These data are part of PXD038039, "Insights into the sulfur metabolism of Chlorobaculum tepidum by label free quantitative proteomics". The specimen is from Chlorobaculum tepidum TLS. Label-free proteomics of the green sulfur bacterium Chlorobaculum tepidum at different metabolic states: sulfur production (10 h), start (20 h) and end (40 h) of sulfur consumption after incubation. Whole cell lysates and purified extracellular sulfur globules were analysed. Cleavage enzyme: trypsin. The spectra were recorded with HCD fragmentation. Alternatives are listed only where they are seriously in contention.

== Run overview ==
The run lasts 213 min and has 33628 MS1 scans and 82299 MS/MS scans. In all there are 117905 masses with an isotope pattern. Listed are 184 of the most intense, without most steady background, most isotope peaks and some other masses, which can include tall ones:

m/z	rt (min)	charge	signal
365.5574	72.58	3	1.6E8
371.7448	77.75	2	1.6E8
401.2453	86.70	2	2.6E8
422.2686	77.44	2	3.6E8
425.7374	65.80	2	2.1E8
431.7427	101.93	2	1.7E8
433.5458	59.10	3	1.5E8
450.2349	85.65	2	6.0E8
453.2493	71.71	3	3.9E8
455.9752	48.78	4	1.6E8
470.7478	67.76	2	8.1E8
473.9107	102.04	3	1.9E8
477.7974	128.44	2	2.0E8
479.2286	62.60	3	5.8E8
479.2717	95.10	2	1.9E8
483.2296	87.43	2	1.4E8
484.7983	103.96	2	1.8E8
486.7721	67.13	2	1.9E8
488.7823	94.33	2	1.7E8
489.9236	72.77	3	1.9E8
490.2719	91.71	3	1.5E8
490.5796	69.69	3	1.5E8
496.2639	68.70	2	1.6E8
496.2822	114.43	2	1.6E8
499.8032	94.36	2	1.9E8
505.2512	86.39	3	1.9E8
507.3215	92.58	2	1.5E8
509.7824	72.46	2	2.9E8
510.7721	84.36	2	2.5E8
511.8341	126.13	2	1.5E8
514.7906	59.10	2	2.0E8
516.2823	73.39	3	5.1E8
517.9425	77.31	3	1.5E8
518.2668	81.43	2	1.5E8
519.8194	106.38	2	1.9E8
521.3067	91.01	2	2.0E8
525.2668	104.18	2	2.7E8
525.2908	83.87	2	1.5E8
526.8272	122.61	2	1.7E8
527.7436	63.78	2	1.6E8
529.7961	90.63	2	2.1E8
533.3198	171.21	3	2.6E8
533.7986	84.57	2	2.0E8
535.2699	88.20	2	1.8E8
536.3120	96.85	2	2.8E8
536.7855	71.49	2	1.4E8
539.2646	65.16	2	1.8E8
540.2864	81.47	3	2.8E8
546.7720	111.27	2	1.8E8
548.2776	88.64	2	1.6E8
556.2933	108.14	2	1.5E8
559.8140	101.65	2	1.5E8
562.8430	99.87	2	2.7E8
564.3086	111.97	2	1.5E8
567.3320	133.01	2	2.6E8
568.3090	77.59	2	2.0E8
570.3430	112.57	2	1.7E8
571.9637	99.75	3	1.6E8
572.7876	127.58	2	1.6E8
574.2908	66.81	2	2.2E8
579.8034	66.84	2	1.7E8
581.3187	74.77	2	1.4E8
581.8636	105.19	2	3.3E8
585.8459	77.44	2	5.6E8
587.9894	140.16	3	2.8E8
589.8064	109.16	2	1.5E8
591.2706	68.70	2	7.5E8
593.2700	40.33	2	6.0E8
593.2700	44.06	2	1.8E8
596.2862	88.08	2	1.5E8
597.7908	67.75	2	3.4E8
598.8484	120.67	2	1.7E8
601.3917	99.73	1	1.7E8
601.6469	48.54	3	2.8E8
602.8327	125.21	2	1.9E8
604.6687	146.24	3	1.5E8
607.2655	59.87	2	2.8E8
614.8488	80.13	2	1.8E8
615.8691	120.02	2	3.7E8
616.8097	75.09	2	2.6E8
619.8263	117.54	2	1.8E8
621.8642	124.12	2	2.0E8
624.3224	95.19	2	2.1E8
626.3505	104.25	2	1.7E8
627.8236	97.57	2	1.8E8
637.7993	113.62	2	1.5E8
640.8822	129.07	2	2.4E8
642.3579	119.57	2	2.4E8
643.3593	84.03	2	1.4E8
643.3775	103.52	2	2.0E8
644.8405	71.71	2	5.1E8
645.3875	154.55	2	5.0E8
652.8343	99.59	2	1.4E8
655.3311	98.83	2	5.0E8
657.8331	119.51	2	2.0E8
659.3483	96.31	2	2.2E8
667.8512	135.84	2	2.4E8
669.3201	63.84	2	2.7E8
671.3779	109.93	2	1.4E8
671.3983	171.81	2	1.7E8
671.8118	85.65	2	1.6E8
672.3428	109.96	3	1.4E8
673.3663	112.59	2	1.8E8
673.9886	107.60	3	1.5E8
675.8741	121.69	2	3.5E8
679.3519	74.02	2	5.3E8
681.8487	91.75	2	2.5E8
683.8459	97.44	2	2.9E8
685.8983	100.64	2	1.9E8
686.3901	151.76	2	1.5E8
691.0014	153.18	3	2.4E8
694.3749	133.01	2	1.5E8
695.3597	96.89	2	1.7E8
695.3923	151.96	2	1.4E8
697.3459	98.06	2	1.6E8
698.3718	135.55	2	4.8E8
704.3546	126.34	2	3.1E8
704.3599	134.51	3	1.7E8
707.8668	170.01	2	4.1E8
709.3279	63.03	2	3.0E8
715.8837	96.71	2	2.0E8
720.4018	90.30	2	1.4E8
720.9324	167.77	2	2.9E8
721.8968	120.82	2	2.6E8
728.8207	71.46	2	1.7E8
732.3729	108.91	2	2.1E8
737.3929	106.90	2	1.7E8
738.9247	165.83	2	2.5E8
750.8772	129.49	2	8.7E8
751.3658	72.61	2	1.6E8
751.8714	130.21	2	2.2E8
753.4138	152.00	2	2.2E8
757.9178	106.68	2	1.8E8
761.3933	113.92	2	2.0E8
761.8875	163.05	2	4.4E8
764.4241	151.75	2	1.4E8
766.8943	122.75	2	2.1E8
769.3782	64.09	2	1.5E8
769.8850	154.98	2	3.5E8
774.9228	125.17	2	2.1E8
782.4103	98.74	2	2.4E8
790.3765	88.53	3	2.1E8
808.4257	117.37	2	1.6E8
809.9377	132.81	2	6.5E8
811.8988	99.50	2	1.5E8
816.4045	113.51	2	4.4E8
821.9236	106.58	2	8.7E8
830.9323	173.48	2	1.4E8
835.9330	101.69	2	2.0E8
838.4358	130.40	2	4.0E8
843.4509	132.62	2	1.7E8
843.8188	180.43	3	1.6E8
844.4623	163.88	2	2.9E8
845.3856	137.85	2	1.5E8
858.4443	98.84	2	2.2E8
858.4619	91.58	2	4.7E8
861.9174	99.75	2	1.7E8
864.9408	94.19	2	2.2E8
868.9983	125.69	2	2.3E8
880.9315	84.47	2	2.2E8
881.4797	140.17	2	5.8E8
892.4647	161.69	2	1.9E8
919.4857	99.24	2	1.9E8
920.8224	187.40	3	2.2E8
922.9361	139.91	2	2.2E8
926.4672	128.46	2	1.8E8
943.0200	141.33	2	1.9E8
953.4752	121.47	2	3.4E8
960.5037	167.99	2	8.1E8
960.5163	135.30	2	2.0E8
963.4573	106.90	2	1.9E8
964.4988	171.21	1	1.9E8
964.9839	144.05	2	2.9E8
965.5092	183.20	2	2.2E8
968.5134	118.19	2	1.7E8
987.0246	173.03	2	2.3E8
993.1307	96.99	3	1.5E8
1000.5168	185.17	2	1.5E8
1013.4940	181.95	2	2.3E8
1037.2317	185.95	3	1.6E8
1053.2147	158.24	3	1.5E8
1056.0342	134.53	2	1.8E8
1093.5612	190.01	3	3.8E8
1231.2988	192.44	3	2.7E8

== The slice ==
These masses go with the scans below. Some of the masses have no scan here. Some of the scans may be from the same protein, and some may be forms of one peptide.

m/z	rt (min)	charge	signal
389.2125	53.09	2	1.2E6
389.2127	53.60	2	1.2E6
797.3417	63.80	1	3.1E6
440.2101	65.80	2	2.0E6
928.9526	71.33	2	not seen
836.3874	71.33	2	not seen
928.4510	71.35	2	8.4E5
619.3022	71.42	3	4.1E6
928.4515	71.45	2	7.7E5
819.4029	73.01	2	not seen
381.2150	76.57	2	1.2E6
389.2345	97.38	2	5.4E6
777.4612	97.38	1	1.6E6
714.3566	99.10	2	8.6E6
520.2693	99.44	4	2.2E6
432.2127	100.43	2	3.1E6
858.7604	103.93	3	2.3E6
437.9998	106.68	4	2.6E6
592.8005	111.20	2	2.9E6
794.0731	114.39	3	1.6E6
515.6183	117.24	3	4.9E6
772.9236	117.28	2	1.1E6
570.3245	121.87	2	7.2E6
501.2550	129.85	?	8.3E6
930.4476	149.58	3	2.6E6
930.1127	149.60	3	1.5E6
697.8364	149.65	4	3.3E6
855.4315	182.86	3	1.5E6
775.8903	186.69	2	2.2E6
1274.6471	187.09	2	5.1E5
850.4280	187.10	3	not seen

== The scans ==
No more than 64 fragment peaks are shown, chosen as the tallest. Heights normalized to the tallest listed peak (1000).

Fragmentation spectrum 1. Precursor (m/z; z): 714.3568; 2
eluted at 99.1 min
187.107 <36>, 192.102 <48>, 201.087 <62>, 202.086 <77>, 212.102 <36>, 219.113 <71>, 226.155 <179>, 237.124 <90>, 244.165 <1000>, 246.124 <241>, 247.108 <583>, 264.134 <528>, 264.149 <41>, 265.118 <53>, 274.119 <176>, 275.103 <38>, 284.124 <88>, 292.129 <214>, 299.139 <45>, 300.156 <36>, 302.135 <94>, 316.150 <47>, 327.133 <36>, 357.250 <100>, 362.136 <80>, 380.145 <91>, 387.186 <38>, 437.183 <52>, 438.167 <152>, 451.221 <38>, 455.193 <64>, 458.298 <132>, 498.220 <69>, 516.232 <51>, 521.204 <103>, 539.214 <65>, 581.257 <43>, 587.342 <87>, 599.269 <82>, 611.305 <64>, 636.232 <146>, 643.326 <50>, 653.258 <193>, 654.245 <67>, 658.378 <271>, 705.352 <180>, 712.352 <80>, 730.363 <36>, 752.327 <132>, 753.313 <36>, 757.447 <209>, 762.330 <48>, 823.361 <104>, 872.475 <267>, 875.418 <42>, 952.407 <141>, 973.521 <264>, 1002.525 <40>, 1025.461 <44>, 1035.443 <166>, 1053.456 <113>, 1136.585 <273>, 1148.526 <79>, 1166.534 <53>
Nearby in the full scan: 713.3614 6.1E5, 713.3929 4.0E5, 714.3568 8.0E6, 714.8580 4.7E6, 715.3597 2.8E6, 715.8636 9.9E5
Fragment annotation: 201.087 (internal-AE) | 226.155 (y2-H2O) | 237.124 (internal-YT-CO) | 244.165 (y2) | 247.108 (internal-YT-H2O) | 264.134 (a2) | 265.118 (internal-YT) | 274.119 (b2-H2O) | 275.103 (b2-NH3) | 284.124 (internal-AET-H2O) | 292.129 (b2) | 299.139 (internal-YY-CO) | 300.156 (internal-VAE) | 302.135 (internal-AET) | 316.150 (internal-TDV) | 327.133 (internal-YY) | 357.250 (y3) | 362.136 (internal-YTD-H2O) | 380.145 (internal-YTD) | 387.186 (internal-TDVA) | 437.183 (b3-H2O) | 438.167 (b3-NH3) | 455.193 (b3) | 458.298 (y4) | 539.214 (b4-NH3) | 587.342 (y5) | 653.258 (b5-H2O) | 654.245 (b5-NH3) | 658.378 (y6) | 705.352 (precursor-H2O(2+)) | 752.327 (b6-H2O) | 753.313 (b6-NH3) | 757.447 (y7) | 823.361 (b7-H2O) | 872.475 (y8) | 952.407 (b8-H2O) | 973.521 (y9) | 1053.456 (b9-H2O) | 1136.585 (y10) | 1166.534 (b10-H2O)
Leading candidate: QYYTDVAETLPK (99%)

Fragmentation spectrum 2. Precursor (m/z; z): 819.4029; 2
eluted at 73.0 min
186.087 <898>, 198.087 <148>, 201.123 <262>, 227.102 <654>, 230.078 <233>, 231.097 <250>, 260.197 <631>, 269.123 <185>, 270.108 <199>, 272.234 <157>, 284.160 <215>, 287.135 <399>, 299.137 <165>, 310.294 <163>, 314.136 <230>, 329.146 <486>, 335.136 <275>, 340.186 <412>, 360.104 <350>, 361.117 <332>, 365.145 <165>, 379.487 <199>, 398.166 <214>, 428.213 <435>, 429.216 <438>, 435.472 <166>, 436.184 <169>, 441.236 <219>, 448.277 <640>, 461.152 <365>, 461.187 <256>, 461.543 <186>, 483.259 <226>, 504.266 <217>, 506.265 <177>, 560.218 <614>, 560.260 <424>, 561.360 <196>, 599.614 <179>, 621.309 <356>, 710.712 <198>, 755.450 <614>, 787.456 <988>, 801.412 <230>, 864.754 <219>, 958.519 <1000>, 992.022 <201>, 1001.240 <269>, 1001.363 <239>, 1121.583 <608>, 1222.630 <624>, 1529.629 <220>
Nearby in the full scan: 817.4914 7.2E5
Fragment annotation: 186.087 (b2) | 269.123 (b3-H2O) | 270.108 (b3-NH3) | 287.135 (b3) | 335.136 (internal-YGN) | 340.186 (internal-PEI) | 398.166 (b4-H2O) | 436.184 (internal-TYGN) | 441.236 (internal-PEIT) | 448.277 (y4) | 561.360 (y5) | 787.456 (y7) | 958.519 (y9) | 1121.583 (y10) | 1222.630 (y11)
Leading candidate: ANTETYGNPEITTVK (99%)

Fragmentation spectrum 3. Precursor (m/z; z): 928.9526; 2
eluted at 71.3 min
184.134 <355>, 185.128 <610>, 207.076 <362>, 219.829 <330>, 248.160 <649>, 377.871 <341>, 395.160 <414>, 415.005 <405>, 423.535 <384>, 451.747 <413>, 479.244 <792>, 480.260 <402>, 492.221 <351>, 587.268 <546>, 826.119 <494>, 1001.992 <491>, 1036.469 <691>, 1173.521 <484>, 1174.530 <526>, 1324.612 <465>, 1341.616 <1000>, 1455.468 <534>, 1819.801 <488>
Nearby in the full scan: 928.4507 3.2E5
Fragment annotation: 185.128 (b2) | 248.160 (y2) | 479.244 (y5) | 492.221 (internal-PAHDA) | 587.268 (y11(2+)) | 1036.469 (y10) | 1173.521 (y11) | 1174.530 (y11+i) | 1341.616 (y13)
Leading candidate: ALAGTTPAHDAANWSGSTK picked at isotope +1 (90%)

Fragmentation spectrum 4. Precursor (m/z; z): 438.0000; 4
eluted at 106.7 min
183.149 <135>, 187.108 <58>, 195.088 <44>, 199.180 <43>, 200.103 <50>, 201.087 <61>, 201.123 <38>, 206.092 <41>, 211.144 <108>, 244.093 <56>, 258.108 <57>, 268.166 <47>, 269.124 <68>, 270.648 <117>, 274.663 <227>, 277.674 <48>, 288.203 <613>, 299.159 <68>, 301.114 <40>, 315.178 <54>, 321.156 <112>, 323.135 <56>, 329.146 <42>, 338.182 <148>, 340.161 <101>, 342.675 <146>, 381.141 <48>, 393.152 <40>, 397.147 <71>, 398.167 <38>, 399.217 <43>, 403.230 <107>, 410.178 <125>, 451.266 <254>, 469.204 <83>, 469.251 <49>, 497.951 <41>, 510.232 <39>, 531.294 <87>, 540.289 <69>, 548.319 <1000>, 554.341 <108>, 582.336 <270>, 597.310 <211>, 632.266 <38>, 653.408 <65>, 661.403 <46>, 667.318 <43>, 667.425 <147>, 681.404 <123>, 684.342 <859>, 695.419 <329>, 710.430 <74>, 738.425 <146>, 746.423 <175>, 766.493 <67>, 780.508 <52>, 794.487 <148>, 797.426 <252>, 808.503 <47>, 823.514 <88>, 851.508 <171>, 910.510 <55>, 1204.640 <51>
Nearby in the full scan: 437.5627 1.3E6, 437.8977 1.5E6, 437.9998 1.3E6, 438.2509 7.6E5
Fragment annotation: 268.166 (internal-PGI) | 270.648 (y4(2+)) | 288.203 (y2) | 299.159 (y5(2+)) | 315.178 (internal-GTR) | 342.675 (y6(2+)) | 397.147 (internal-SGHD) | 399.217 (y7(2+)) | 403.230 (y3) | 497.951 (y14(3+)) | 540.289 (y4) | 597.310 (y5) | 667.318 (y6-NH3) | 684.342 (y6) | 746.423 (y14(2+)) | 797.426 (y7) | 910.510 (y8)
Leading candidate: TGVGTRPGILISGHDLR (99%)

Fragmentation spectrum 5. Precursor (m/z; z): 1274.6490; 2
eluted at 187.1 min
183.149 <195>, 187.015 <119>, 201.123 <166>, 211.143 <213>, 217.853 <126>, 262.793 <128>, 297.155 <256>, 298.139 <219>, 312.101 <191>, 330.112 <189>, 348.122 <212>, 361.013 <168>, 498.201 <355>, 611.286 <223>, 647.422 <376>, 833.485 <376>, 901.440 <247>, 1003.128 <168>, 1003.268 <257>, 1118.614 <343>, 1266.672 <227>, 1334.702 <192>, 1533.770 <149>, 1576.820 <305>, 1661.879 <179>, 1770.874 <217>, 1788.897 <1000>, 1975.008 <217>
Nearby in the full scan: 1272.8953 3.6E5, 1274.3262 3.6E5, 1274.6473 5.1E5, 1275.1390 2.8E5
Fragment annotation: 201.123 (internal-SL) | 330.112 (b3-H2O) | 348.122 (b3) | 647.422 (y5) | 833.485 (y7) | 1118.614 (y10) | 1334.702 (y12) | 1576.820 (y14) | 1770.874 (y16-H2O) | 1788.897 (y16) | 1975.008 (y18)
Leading candidate: EMSLLSVPDEITDLGDADVIFIR (90%)

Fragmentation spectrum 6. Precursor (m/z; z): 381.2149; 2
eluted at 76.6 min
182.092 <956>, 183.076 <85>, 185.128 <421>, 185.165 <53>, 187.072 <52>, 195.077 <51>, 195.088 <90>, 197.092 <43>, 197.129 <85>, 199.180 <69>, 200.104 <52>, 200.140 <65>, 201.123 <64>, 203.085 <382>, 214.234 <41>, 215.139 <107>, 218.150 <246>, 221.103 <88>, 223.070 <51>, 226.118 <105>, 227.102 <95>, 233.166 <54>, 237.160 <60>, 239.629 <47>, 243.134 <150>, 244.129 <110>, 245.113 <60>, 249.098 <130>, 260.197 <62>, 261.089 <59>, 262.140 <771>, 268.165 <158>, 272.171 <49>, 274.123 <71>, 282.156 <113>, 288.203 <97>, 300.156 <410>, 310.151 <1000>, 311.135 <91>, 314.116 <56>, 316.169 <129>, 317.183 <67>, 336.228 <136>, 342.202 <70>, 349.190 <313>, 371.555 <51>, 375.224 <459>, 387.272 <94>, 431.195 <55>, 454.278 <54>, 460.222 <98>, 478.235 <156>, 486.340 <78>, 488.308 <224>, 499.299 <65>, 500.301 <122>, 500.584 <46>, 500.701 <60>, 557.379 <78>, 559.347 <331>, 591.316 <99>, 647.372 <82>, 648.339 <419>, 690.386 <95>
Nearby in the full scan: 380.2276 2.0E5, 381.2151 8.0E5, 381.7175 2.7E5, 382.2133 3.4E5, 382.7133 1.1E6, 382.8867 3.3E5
Fragment annotation: 203.085 (b2) | 244.129 (y2-H2O) | 245.113 (y2-NH3) | 262.140 (y2) | 274.123 (b3) | 316.169 (internal-MAL) | 342.202 (internal-LLD) | 375.224 (y3) | 488.308 (y4) | 559.347 (y5) | 690.386 (y6)
Leading candidate: AMALLDK (99%)

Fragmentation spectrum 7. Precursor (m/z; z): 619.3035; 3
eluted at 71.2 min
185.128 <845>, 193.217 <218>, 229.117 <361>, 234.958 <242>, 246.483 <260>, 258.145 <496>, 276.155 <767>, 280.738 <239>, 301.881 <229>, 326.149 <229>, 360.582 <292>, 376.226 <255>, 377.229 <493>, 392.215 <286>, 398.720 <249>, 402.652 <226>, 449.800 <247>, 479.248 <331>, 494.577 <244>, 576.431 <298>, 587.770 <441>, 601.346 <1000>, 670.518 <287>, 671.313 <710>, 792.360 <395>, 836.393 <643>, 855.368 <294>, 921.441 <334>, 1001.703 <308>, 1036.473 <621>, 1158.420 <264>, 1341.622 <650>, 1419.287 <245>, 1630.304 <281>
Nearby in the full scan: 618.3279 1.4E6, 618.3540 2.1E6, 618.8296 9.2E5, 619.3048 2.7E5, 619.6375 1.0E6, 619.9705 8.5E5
Fragment annotation: 185.128 (b2) | 392.215 (y4) | 479.248 (y5) | 671.313 (y13(2+)) | 792.360 (y16-NH3(2+)) | 836.393 (y17(2+)) | 921.441 (y9) | 1036.473 (y10) | 1341.622 (y13)
Leading candidate: ALAGTTPAHDAANWSGSTK (90%)

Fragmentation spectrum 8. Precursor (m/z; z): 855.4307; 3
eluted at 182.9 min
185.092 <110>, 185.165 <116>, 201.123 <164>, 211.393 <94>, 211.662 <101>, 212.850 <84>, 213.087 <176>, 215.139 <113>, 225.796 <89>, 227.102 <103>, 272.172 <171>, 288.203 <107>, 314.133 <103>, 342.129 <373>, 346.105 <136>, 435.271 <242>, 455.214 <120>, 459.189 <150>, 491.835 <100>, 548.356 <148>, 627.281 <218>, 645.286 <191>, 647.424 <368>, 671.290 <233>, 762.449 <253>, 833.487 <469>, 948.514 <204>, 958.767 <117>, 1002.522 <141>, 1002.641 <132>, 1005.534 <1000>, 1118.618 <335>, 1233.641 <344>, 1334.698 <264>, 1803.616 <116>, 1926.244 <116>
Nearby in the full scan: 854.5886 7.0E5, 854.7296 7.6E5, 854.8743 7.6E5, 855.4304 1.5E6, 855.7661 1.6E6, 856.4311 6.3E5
Relative to scan 5, this peptide measures about 15.99 Da heavier. The peaks in common include scan 5's y5, y7, y10 and y12.
Fragment annotation: 201.123 (internal-SL) | 213.087 (b2-CH4SO) | 215.139 (internal-IT) | 288.203 (y2) | 342.129 (internal-PDE) | 346.105 (b3-H2O) | 435.271 (y3) | 455.214 (internal-PDEI) | 459.189 (b4-H2O) | 548.356 (y4) | 647.424 (y5) | 671.290 (internal-PDEITD) | 762.449 (y6) | 833.487 (y7) | 948.514 (y8) | 1005.534 (y9) | 1118.618 (y10) | 1233.641 (y11) | 1334.698 (y12)
Leading candidate: EM[Oxidation]SLLSVPDEITDLGDADVIFIR (99%)

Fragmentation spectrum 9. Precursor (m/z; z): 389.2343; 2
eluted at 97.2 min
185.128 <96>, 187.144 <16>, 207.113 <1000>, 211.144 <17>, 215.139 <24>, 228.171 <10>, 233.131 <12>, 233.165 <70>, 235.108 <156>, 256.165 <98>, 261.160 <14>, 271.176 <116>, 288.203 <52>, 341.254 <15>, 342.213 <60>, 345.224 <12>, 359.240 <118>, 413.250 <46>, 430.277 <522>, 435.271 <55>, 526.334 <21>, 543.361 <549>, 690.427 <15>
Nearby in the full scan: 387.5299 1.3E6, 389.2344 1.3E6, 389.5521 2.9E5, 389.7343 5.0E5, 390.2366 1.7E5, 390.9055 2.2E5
Fragment annotation: 185.128 (internal-IA) | 207.113 (a2) | 233.165 (internal-FI-CO) | 235.108 (b2) | 256.165 (internal-IAA) | 261.160 (internal-FI) | 271.176 (y2-NH3) | 288.203 (y2) | 342.213 (y3-NH3) | 359.240 (y3) | 413.250 (y4-NH3) | 430.277 (y4) | 526.334 (y5-NH3) | 543.361 (y5) | 690.427 (y6)
Leading candidate: SFIAAIR (99%)

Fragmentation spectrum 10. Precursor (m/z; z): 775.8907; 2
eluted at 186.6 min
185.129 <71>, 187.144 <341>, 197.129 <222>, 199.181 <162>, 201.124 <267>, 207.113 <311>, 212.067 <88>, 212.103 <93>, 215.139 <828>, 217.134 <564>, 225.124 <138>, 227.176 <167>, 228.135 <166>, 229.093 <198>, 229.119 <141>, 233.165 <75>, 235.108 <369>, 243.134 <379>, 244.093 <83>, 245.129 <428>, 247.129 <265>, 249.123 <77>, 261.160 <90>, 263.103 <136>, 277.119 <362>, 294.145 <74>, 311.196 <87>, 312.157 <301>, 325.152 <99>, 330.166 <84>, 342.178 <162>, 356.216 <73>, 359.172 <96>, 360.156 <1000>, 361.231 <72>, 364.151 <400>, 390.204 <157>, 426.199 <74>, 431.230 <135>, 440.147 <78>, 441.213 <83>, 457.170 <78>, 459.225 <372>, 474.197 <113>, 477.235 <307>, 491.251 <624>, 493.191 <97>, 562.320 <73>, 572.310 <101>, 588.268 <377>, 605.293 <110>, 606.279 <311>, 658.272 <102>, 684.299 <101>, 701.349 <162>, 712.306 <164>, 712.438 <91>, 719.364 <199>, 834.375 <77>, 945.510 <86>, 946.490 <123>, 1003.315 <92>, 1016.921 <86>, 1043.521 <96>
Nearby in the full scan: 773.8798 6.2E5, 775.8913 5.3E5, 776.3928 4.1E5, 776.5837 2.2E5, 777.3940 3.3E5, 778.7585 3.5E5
Fragment annotation: 215.139 (a2) | 225.124 (b2-H2O) | 229.119 (y2-H2O) | 243.134 (b2) | 247.129 (y2) | 312.157 (b3-H2O) | 330.166 (b3) | 342.178 (internal-INN) | 356.216 (internal-EII) | 359.172 (internal-NPF) | 360.156 (internal-PFD) | 364.151 (internal-SFE) | 390.204 (internal-FEI) | 459.225 (b4-H2O) | 474.197 (internal-NPFD) | 477.235 (b4) | 491.251 (y4) | 588.268 (b5-H2O) | 605.293 (y5) | 606.279 (b5) | 701.349 (b6-H2O) | 719.364 (b6) | 945.510 (y8) | 946.490 (b8)
Leading candidate: ELSFEIINNPFDL (99%)

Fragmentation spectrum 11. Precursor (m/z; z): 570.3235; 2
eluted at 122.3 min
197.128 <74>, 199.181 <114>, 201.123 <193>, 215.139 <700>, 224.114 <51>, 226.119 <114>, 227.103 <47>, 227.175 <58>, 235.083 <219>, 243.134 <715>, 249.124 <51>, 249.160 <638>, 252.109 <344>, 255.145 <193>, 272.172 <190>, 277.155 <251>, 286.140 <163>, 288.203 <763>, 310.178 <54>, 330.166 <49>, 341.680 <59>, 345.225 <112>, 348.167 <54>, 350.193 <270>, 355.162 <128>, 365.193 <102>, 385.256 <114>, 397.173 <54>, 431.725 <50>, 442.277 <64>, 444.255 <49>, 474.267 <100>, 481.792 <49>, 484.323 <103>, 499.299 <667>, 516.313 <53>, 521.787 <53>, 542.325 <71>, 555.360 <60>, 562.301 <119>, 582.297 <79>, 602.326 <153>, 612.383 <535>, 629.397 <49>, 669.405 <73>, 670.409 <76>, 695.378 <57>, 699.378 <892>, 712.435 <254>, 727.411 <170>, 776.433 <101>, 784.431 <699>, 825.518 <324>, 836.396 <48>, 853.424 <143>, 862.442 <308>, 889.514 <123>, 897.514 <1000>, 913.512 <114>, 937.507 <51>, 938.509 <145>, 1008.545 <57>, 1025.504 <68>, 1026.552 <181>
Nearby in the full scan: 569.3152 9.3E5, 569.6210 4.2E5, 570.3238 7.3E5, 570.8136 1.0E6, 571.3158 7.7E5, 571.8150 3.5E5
Fragment annotation: 215.139 (a2) | 243.134 (b2) | 255.145 (y2-NH3) | 272.172 (y2) | 286.140 (internal-LGD) | 385.256 (y3) | 442.277 (y4) | 499.299 (y5) | 612.383 (y6) | 727.411 (y7) | 784.431 (y8) | 897.514 (y9) | 1008.545 (y10-H2O) | 1026.552 (y10)
Leading candidate: LELGDIGGIPR (99%)
Likely also present: NHLM[Oxidation]LLDLR (2+, m/z 570.81): 252.109 (b2) | 288.203 (y2) | 365.193 (b3) | 516.313 (y4) | 629.397 (y5) | 776.433 (y6) | 853.424 (b7) | 889.514 (y7)

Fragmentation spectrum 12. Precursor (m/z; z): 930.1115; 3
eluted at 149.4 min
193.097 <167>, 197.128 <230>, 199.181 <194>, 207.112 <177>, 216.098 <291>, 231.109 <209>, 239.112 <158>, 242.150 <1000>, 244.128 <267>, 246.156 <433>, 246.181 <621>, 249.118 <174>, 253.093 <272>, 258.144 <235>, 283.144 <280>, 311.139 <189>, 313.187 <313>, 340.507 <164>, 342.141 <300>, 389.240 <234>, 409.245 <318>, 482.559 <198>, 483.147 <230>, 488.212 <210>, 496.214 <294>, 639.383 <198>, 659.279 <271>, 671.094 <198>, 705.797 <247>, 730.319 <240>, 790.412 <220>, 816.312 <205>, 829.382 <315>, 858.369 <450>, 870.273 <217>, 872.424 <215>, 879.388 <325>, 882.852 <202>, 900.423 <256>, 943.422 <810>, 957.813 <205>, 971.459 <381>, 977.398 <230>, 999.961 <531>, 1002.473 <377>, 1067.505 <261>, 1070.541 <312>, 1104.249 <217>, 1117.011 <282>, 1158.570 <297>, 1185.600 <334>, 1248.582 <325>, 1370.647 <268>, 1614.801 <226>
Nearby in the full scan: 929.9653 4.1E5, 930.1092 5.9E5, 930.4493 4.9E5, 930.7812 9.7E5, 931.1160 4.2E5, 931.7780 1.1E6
Fragment annotation: 242.150 (b3) | 246.181 (y2) | 313.187 (b4) | 409.245 (y3) | 483.147 (internal-HDDD) | 790.412 (y6) | 829.382 (b8) | 872.424 (a9) | 900.423 (b9) | 943.422 (b18(2+)) | 971.459 (b10) | 999.961 (b19(2+)) | 1117.011 (b21(2+)) | 1248.582 (y10)
Leading candidate: GLAAYTDHAAVLGYHDDDIYAFYVK (99%)

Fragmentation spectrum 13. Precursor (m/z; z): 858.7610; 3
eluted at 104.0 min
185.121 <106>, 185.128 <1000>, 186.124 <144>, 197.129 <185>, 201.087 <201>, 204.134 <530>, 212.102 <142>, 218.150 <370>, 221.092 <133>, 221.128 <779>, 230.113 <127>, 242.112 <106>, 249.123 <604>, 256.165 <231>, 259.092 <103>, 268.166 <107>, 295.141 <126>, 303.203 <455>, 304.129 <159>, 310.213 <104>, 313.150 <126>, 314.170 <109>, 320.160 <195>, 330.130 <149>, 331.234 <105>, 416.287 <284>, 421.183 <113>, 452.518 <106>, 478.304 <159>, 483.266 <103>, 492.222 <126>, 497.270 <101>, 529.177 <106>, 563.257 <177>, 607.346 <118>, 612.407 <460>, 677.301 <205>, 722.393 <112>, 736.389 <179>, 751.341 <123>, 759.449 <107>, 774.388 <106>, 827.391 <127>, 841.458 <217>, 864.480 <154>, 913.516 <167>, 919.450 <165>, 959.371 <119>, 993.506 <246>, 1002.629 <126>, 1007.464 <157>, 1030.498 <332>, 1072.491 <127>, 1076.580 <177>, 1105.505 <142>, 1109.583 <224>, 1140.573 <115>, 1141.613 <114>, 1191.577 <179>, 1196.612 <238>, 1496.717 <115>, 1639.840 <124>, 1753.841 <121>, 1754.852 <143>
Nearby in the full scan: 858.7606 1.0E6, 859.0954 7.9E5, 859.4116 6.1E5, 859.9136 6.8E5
Fragment annotation: 185.128 (b2) | 212.102 (internal-AGT-H2O) | 218.150 (y2) | 230.113 (internal-AGT) | 256.165 (b3) | 331.234 (y3) | 421.183 (internal-PAHD) | 478.304 (y4) | 483.266 (y8(2+)) | 492.222 (internal-PAHDA) | 497.270 (b6-H2O) | 563.257 (internal-PAHDAA) | 607.346 (y5) | 736.389 (y6) | 864.480 (y7) | 919.450 (b19(2+)) | 1109.583 (y10) | 1191.577 (b13) | 1196.612 (y11) | 1753.841 (y16) | 1754.852 (y16+i)
Leading candidate: ALAGTTPAHDAANWSGSTKEEFLAK picked at isotope +1 (99%)

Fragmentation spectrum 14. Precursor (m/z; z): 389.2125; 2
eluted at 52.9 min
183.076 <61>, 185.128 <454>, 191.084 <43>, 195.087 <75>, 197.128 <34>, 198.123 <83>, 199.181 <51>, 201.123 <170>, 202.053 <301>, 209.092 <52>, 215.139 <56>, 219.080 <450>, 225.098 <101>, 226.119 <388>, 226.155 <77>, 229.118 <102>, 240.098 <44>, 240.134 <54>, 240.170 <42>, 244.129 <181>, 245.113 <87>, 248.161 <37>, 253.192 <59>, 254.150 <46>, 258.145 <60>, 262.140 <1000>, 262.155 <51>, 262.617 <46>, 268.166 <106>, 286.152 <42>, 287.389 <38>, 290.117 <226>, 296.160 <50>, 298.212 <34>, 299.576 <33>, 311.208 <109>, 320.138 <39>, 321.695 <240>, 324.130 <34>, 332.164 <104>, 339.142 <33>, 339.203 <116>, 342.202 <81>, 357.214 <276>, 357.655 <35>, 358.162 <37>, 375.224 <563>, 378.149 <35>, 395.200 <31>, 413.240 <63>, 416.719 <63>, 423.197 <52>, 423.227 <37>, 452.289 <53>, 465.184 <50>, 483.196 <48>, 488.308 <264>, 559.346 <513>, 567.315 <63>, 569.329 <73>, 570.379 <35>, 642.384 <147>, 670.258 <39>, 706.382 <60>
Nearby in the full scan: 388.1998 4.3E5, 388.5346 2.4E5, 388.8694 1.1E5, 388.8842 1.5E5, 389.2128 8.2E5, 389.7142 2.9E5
Relative to scan 6, this peptide measures about 16.00 Da heavier. The peaks in common include that scan's y2, y3, y4 and y5. Moved by the same mass: that scan's b2 to 219.080, b3 to 290.117, y6 to 706.382.
Fragment annotation: 185.128 (internal-AL) | 191.084 (a2) | 201.123 (internal-LD-CO) | 219.080 (b2) | 226.119 (b3-CH4SO) | 229.118 (internal-LD) | 244.129 (y2-H2O) | 245.113 (y2-NH3) | 262.140 (y2) | 290.117 (b3) | 298.212 (internal-ALL) | 332.164 (internal-M[Oxidation]AL) | 339.203 (b4-CH4SO) | 342.202 (internal-LLD) | 357.214 (y3-H2O) | 375.224 (y3) | 413.240 (internal-ALLD) | 452.289 (b5-CH4SO) | 488.308 (y4) | 559.346 (y5) | 567.315 (b6-CH4SO) | 642.384 (y6-CH4SO) | 706.382 (y6)
Leading candidate: AM[Oxidation]ALLDK (99%)

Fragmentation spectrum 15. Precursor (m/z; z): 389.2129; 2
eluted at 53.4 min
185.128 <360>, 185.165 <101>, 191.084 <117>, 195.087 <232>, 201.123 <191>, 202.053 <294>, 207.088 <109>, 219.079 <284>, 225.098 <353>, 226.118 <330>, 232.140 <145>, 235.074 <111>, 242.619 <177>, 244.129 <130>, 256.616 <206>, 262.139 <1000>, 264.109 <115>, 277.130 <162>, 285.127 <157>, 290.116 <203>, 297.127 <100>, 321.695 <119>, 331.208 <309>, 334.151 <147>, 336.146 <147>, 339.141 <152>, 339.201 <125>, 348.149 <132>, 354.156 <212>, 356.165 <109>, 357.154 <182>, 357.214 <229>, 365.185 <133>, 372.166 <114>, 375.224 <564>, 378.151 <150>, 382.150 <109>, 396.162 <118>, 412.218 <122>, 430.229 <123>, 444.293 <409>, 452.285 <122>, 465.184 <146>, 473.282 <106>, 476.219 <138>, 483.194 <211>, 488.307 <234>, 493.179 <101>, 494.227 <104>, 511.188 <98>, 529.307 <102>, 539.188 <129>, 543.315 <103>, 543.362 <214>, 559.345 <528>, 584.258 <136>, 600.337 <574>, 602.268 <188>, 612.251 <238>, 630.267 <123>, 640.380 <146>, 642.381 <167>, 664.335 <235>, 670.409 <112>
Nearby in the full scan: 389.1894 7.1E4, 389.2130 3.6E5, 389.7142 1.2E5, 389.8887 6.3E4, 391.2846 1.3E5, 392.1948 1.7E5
The same precursor as scan 14. Shared peaks include scan 14's b2, b3, y2, y3, y4 and y5.
Fragment annotation: 191.084 (a2) | 219.079 (b2) | 226.118 (b3-CH4SO) | 244.129 (y2-H2O) | 262.139 (y2) | 290.116 (b3) | 339.201 (b4-CH4SO) | 357.214 (y3-H2O) | 375.224 (y3) | 452.285 (b5-CH4SO) | 488.307 (y4) | 559.345 (y5) | 642.381 (y6-CH4SO)
Leading candidate: AM[Oxidation]ALLDK (98%)

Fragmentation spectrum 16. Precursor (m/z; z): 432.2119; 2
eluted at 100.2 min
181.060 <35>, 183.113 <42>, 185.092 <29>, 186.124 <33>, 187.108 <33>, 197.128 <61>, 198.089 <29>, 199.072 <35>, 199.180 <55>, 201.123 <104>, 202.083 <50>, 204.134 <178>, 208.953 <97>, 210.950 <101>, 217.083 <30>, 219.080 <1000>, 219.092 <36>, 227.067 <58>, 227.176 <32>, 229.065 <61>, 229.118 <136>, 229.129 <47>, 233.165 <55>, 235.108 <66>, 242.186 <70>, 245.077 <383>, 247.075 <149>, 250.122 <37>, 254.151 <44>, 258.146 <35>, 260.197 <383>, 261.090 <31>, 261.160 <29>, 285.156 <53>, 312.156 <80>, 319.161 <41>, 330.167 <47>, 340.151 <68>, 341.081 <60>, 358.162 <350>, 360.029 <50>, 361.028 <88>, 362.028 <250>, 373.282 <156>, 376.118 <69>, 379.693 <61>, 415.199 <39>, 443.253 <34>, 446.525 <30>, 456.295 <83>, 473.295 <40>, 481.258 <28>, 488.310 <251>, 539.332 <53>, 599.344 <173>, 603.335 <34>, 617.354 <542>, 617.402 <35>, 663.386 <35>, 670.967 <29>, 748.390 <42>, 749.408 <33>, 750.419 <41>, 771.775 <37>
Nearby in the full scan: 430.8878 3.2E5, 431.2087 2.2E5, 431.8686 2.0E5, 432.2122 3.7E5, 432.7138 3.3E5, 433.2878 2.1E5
Fragment annotation: 199.180 (internal-LL-CO) | 201.123 (internal-DL-CO) | 217.083 (internal-ED-CO) | 219.080 (a2) | 227.067 (internal-ED-H2O) | 227.176 (internal-LL) | 229.065 (b2-H2O) | 229.118 (internal-DL) | 242.186 (y2-H2O) | 245.077 (internal-ED) | 247.075 (b2) | 260.197 (y2) | 261.090 (internal-ME) | 340.151 (internal-EDL-H2O) | 358.162 (internal-EDL) | 373.282 (y3) | 376.118 (b3) | 488.310 (y4) | 599.344 (y5-H2O) | 617.354 (y5) | 748.390 (y6)
Leading candidate: DMEDLLK (99%)

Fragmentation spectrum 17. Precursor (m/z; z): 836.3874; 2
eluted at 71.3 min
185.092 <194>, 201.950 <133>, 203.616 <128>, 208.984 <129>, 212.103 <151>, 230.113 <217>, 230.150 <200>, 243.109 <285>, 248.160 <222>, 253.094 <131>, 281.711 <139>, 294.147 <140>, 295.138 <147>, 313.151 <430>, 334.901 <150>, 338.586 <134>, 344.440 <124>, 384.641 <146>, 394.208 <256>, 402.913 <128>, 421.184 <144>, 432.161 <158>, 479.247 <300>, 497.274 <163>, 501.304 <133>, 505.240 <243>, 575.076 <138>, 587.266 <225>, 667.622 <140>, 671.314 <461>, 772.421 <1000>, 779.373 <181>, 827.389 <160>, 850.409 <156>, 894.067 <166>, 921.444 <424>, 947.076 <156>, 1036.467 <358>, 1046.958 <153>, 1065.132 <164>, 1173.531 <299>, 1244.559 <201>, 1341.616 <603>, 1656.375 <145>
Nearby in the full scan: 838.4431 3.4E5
Compared with scan 7, this peptide measures about 184.13 Da lighter. The peaks in common include that scan's y5, y9, y10, y13 and y13(2+).
Fragment annotation: 212.103 (b3-H2O) | 230.113 (b3) | 230.150 (y2-H2O) | 248.160 (y2) | 253.094 (internal-HD) | 313.151 (b4-H2O) | 421.184 (internal-PAHD) | 479.247 (y5) | 587.266 (y11(2+)) | 671.314 (y13(2+)) | 779.373 (y7) | 827.389 (precursor-H2O(2+)) | 850.409 (y8) | 921.444 (y9) | 1036.467 (y10) | 1173.531 (y11) | 1244.559 (y12) | 1341.616 (y13)
Leading candidate: AGTTPAHDAANWSGSTK (99%)

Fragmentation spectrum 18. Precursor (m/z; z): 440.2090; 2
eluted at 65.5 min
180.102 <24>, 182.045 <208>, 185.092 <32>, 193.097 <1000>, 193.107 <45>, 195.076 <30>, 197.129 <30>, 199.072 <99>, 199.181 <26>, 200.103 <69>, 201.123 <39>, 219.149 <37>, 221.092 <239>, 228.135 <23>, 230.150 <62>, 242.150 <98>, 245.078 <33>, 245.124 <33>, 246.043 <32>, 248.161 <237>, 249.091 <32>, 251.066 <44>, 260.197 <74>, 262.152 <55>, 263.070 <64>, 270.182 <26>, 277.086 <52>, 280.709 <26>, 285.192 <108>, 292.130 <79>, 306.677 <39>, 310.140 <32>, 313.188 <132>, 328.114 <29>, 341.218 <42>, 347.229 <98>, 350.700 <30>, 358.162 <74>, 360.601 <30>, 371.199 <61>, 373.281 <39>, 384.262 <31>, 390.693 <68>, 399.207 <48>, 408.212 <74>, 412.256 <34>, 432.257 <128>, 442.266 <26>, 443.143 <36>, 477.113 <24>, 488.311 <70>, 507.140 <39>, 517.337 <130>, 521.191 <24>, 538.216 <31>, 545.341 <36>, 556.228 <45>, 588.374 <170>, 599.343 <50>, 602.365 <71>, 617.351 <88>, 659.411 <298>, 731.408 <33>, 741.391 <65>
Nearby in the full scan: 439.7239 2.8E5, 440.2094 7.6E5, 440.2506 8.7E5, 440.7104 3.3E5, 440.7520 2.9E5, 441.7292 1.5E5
Against scan 16, this peptide measures about 15.99 Da heavier. Shared peaks include that scan's y2, y3, y4 and y5. Shifted by that mass: that scan's b2 to 263.070.
Fragment annotation: 199.072 (b2-CH4SO) | 260.197 (y2) | 263.070 (b2) | 328.114 (b3-CH4SO) | 373.281 (y3) | 408.212 (precursor-CH4SO(2+)) | 443.143 (b4-CH4SO) | 488.311 (y4) | 507.140 (b4) | 556.228 (b5-CH4SO) | 599.343 (y5-H2O) | 617.351 (y5)
Leading candidate: DM[Oxidation]EDLLK (90%)
Likely also present: GYAAGLVTK (2+, m/z 440.25): 221.092 (b2) | 248.161 (y2) | 292.130 (b3) | 347.229 (y3) | 517.337 (y5) | 588.374 (y6) | 659.411 (y7)

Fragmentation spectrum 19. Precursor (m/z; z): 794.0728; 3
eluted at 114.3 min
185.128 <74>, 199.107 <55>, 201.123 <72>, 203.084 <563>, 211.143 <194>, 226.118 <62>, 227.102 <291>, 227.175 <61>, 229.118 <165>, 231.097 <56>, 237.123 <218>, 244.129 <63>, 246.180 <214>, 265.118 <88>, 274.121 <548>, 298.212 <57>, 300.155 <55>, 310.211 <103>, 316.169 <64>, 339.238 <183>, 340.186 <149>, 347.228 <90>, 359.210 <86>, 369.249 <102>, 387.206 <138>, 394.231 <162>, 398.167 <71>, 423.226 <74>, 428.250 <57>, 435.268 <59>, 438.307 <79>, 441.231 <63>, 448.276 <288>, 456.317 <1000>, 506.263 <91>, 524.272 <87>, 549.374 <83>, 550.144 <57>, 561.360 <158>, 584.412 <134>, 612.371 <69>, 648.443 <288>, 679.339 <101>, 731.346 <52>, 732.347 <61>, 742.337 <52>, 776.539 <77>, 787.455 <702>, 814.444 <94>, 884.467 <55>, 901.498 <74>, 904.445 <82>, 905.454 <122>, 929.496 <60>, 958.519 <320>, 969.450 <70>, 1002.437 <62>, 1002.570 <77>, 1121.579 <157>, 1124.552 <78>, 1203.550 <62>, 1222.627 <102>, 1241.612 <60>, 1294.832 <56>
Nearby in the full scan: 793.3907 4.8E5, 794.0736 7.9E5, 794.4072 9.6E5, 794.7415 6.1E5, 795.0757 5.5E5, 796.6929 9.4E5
Relative to scan 2, this peptide measures about 742.41 Da heavier. Recurring here: scan 2's y4, y5, y7, y9, y10 and y11.
Fragment annotation: 185.128 (internal-AL) | 199.107 (internal-PE-CO) | 201.123 (internal-TV) | 203.084 (b2) | 227.102 (internal-PE) | 227.175 (internal-LL) | 229.118 (internal-LD) | 231.097 (internal-TE) | 237.123 (internal-TY-CO) | 244.129 (internal-DK) | 246.180 (y2) | 265.118 (internal-TY) | 274.121 (b3) | 298.212 (internal-ALL) | 316.169 (internal-MAL) | 340.186 (internal-PEI) | 347.228 (y3) | 359.210 (a4) | 387.206 (b4) | 394.231 (y7(2+)) | 398.167 (internal-GNPE) | 428.250 (internal-LDKA) | 441.231 (internal-PEIT) | 448.276 (y4) | 506.263 (b10-H2O(2+)) | 561.360 (y5) | 787.455 (y7) | 814.444 (b8) | 884.467 (y8-NH3) | 901.498 (y8) | 958.519 (y9) | 1121.579 (y10) | 1222.627 (y11) | 1241.612 (b12-H2O)
Leading candidate: AMALLDKANTETYGNPEITTVK (99%)

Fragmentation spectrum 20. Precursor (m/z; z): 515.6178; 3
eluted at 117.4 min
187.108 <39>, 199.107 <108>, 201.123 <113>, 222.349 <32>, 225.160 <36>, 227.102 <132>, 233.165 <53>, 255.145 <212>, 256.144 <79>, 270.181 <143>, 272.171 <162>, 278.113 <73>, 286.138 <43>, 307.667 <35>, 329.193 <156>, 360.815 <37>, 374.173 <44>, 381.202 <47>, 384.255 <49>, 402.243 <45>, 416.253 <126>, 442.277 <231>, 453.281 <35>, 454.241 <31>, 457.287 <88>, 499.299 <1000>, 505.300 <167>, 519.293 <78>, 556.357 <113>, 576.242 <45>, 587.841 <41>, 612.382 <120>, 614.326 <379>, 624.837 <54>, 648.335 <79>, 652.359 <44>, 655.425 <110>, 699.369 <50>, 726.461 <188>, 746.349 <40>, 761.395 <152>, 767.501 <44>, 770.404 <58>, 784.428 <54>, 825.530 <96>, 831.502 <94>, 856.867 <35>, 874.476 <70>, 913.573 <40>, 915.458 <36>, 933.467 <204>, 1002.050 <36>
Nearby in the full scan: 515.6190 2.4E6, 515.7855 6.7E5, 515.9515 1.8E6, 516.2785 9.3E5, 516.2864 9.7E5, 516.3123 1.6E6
Relative to scan 11, the neutral mass is about 405.20 Da heavier. The peaks in common include that scan's y2, y4, y5, y6 and y8. Moved by the same mass: scan 11's b2 to 648.335 (b5 here).
Fragment annotation: 255.145 (y2-NH3) | 272.171 (y2) | 278.113 (b2) | 286.138 (internal-LGD) | 442.277 (y4) | 499.299 (y5) | 519.293 (b4) | 612.382 (y6) | 648.335 (b5) | 784.428 (y8) | 915.458 (b8-H2O) | 933.467 (b8)
Leading candidate: YNKLELGDIGGIPR (99%)
Likely also present: GVLFPDNLR (2+, m/z 515.79): 270.181 (b3) | 402.243 (y3) | 614.326 (y5) | 761.395 (y6) | 874.476 (y7)

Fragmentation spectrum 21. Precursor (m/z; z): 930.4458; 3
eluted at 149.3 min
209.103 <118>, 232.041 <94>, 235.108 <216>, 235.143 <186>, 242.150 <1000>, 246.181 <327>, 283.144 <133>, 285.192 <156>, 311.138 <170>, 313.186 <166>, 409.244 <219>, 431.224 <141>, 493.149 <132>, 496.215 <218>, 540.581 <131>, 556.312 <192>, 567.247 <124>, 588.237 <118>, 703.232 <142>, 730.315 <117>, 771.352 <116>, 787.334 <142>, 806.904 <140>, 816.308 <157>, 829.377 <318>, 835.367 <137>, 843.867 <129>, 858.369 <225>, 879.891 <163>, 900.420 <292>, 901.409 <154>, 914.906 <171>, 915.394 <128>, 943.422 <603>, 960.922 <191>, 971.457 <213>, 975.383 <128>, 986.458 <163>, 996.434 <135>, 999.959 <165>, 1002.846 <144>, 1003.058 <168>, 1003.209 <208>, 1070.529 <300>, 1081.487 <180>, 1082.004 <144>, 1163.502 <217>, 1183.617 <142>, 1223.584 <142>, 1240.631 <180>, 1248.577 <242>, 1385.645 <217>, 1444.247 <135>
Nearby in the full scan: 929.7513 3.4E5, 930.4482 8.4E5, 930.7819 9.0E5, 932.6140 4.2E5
Fragment annotation: 209.103 (internal-HA) | 235.108 (internal-AY) | 242.150 (b3) | 246.181 (y2) | 283.144 (internal-FY-CO) | 285.192 (a4) | 311.138 (internal-FY) | 313.186 (b4) | 409.244 (y3) | 556.312 (y4) | 829.377 (b8) | 900.420 (b9) | 943.422 (b18(2+)) | 971.457 (b10) | 999.959 (b19(2+)) | 1070.529 (b11) | 1081.487 (b20(2+)) | 1183.617 (b12) | 1240.631 (b13) | 1248.577 (y10) | 1385.645 (y11)
Leading candidate: GLAAYTDHAAVLGYHDDDIYAFYVK picked at isotope +1 (99%)

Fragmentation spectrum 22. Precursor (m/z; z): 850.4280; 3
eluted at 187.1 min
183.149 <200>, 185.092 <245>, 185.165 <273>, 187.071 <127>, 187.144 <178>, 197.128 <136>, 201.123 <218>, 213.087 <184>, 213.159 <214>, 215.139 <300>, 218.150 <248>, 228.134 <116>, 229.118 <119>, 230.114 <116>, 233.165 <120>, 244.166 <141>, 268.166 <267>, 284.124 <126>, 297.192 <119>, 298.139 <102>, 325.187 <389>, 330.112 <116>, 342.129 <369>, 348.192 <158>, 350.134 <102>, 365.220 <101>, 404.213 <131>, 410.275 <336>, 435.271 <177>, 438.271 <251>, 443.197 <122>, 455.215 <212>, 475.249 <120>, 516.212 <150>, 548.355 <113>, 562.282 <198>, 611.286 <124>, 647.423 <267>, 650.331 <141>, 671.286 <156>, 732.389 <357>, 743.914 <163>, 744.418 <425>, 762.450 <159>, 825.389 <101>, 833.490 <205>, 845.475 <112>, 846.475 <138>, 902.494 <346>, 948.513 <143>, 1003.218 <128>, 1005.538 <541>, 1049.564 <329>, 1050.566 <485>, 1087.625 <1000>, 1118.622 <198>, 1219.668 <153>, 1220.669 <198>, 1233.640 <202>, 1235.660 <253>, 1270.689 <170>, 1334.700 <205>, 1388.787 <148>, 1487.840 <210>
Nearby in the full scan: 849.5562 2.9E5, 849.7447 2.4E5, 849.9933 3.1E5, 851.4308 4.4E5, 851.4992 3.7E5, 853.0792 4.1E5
Fragment annotation: 330.112 (b3-H2O) | 435.271 (y3) | 443.197 (b4-H2O) | 548.355 (y4) | 647.423 (y5) | 762.450 (y6) | 833.490 (y7) | 948.513 (y8) | 1005.538 (y9) | 1118.622 (y10) | 1233.640 (y11) | 1334.700 (y12)
Leading candidate: EMSLLSVPDEITDLGDADVIFIR picked at isotope +1 (90%)

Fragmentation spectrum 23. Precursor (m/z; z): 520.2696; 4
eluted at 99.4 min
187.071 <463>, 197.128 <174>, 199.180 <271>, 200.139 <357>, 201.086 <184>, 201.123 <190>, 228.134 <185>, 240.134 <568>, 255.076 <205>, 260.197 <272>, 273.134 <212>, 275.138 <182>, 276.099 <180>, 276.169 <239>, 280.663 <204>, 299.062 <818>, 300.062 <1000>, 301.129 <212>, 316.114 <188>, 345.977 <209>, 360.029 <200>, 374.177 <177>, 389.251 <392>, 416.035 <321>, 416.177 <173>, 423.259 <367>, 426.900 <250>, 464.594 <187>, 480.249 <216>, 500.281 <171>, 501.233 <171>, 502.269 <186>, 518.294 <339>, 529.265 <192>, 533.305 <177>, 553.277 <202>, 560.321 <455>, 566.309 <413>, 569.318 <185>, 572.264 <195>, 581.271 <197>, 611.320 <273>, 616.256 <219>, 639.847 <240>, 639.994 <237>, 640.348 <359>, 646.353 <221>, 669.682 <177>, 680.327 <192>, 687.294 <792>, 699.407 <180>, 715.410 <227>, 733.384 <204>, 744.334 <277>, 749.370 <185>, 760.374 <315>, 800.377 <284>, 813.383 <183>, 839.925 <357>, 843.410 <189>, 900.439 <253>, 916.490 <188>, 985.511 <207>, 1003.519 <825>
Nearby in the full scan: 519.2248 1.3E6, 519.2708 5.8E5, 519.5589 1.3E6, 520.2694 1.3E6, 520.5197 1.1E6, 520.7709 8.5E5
Fragment annotation: 260.197 (y2) | 280.663 (y4(2+)) | 389.251 (internal-IFK) | 416.177 (internal-KGDD) | 423.259 (y3) | 426.900 (y10(3+)) | 464.594 (y11(3+)) | 529.265 (b10-H2O(2+)) | 560.321 (y4) | 566.309 (y9(2+)) | 572.264 (b6) | 639.847 (y10(2+)) | 640.348 (y10(2+)+i) | 669.682 (y17(3+)) | 687.294 (b7) | 800.377 (b8) | 839.925 (y14(2+)) | 916.490 (y7) | 985.511 (y8-H2O) | 1003.519 (y8)
Leading candidate: AAEKGDDIFKSENLHYIK (99%)

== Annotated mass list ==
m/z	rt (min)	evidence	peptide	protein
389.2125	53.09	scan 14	AM[Oxidation]ALLDK	hcp
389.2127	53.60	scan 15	AM[Oxidation]ALLDK	hcp
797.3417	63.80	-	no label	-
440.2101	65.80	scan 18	DM[Oxidation]EDLLK	hcp
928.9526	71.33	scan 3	ALAGTTPAHDAANWSGSTK picked at isotope +1	hcp
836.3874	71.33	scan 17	AGTTPAHDAANWSGSTK	hcp
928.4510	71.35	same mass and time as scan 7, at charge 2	ALAGTTPAHDAANWSGSTK	hcp
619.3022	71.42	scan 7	ALAGTTPAHDAANWSGSTK	hcp
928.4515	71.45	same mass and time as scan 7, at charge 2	ALAGTTPAHDAANWSGSTK	hcp
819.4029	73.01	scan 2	ANTETYGNPEITTVK	hcp
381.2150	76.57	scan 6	AMALLDK	hcp
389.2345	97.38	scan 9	SFIAAIR	Uncharacterized protein (Q8KF45)
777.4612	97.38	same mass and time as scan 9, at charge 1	SFIAAIR	Uncharacterized protein (Q8KF45)
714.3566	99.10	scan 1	QYYTDVAETLPK	hcp
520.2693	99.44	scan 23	AAEKGDDIFKSENLHYIK	Uncharacterized protein (Q8KF45)
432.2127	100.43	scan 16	DMEDLLK	hcp
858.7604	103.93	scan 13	ALAGTTPAHDAANWSGSTKEEFLAK picked at isotope +1	hcp
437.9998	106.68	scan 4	TGVGTRPGILISGHDLR	hcp
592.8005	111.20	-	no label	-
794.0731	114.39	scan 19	AMALLDKANTETYGNPEITTVK	hcp
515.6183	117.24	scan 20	YNKLELGDIGGIPR	hcp
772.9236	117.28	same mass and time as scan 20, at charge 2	YNKLELGDIGGIPR	hcp
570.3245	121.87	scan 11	LELGDIGGIPR	hcp
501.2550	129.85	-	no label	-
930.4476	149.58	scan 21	GLAAYTDHAAVLGYHDDDIYAFYVK picked at isotope +1	hcp
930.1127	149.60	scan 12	GLAAYTDHAAVLGYHDDDIYAFYVK	hcp
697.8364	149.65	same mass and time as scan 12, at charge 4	GLAAYTDHAAVLGYHDDDIYAFYVK	hcp
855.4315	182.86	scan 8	EM[Oxidation]SLLSVPDEITDLGDADVIFIR	Uncharacterized protein (Q8KF45)
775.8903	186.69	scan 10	ELSFEIINNPFDL	Uncharacterized protein (Q8KF45)
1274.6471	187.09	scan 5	EMSLLSVPDEITDLGDADVIFIR	Uncharacterized protein (Q8KF45)
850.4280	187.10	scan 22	EMSLLSVPDEITDLGDADVIFIR picked at isotope +1	Uncharacterized protein (Q8KF45)

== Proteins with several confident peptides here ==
- Scans 1, 2, 3, 4, 6, 7, 11, 12, 13, 14, 15, 16, 17, 18, 19, 20 and 21: 12 peptides of Hydroxylamine reductase (hcp, Q8KBT4). These scans cover residues 93-117, 145-169, 197-242, 400-411 and 425-438 of its 539 residues.
- Scans 5, 8, 9, 10, 22 and 23: 4 peptides of Uncharacterized protein (CT0487, Q8KF45). These scans cover residues 3-9, 37-59, 90-107 and 116-128 of its 128 residues.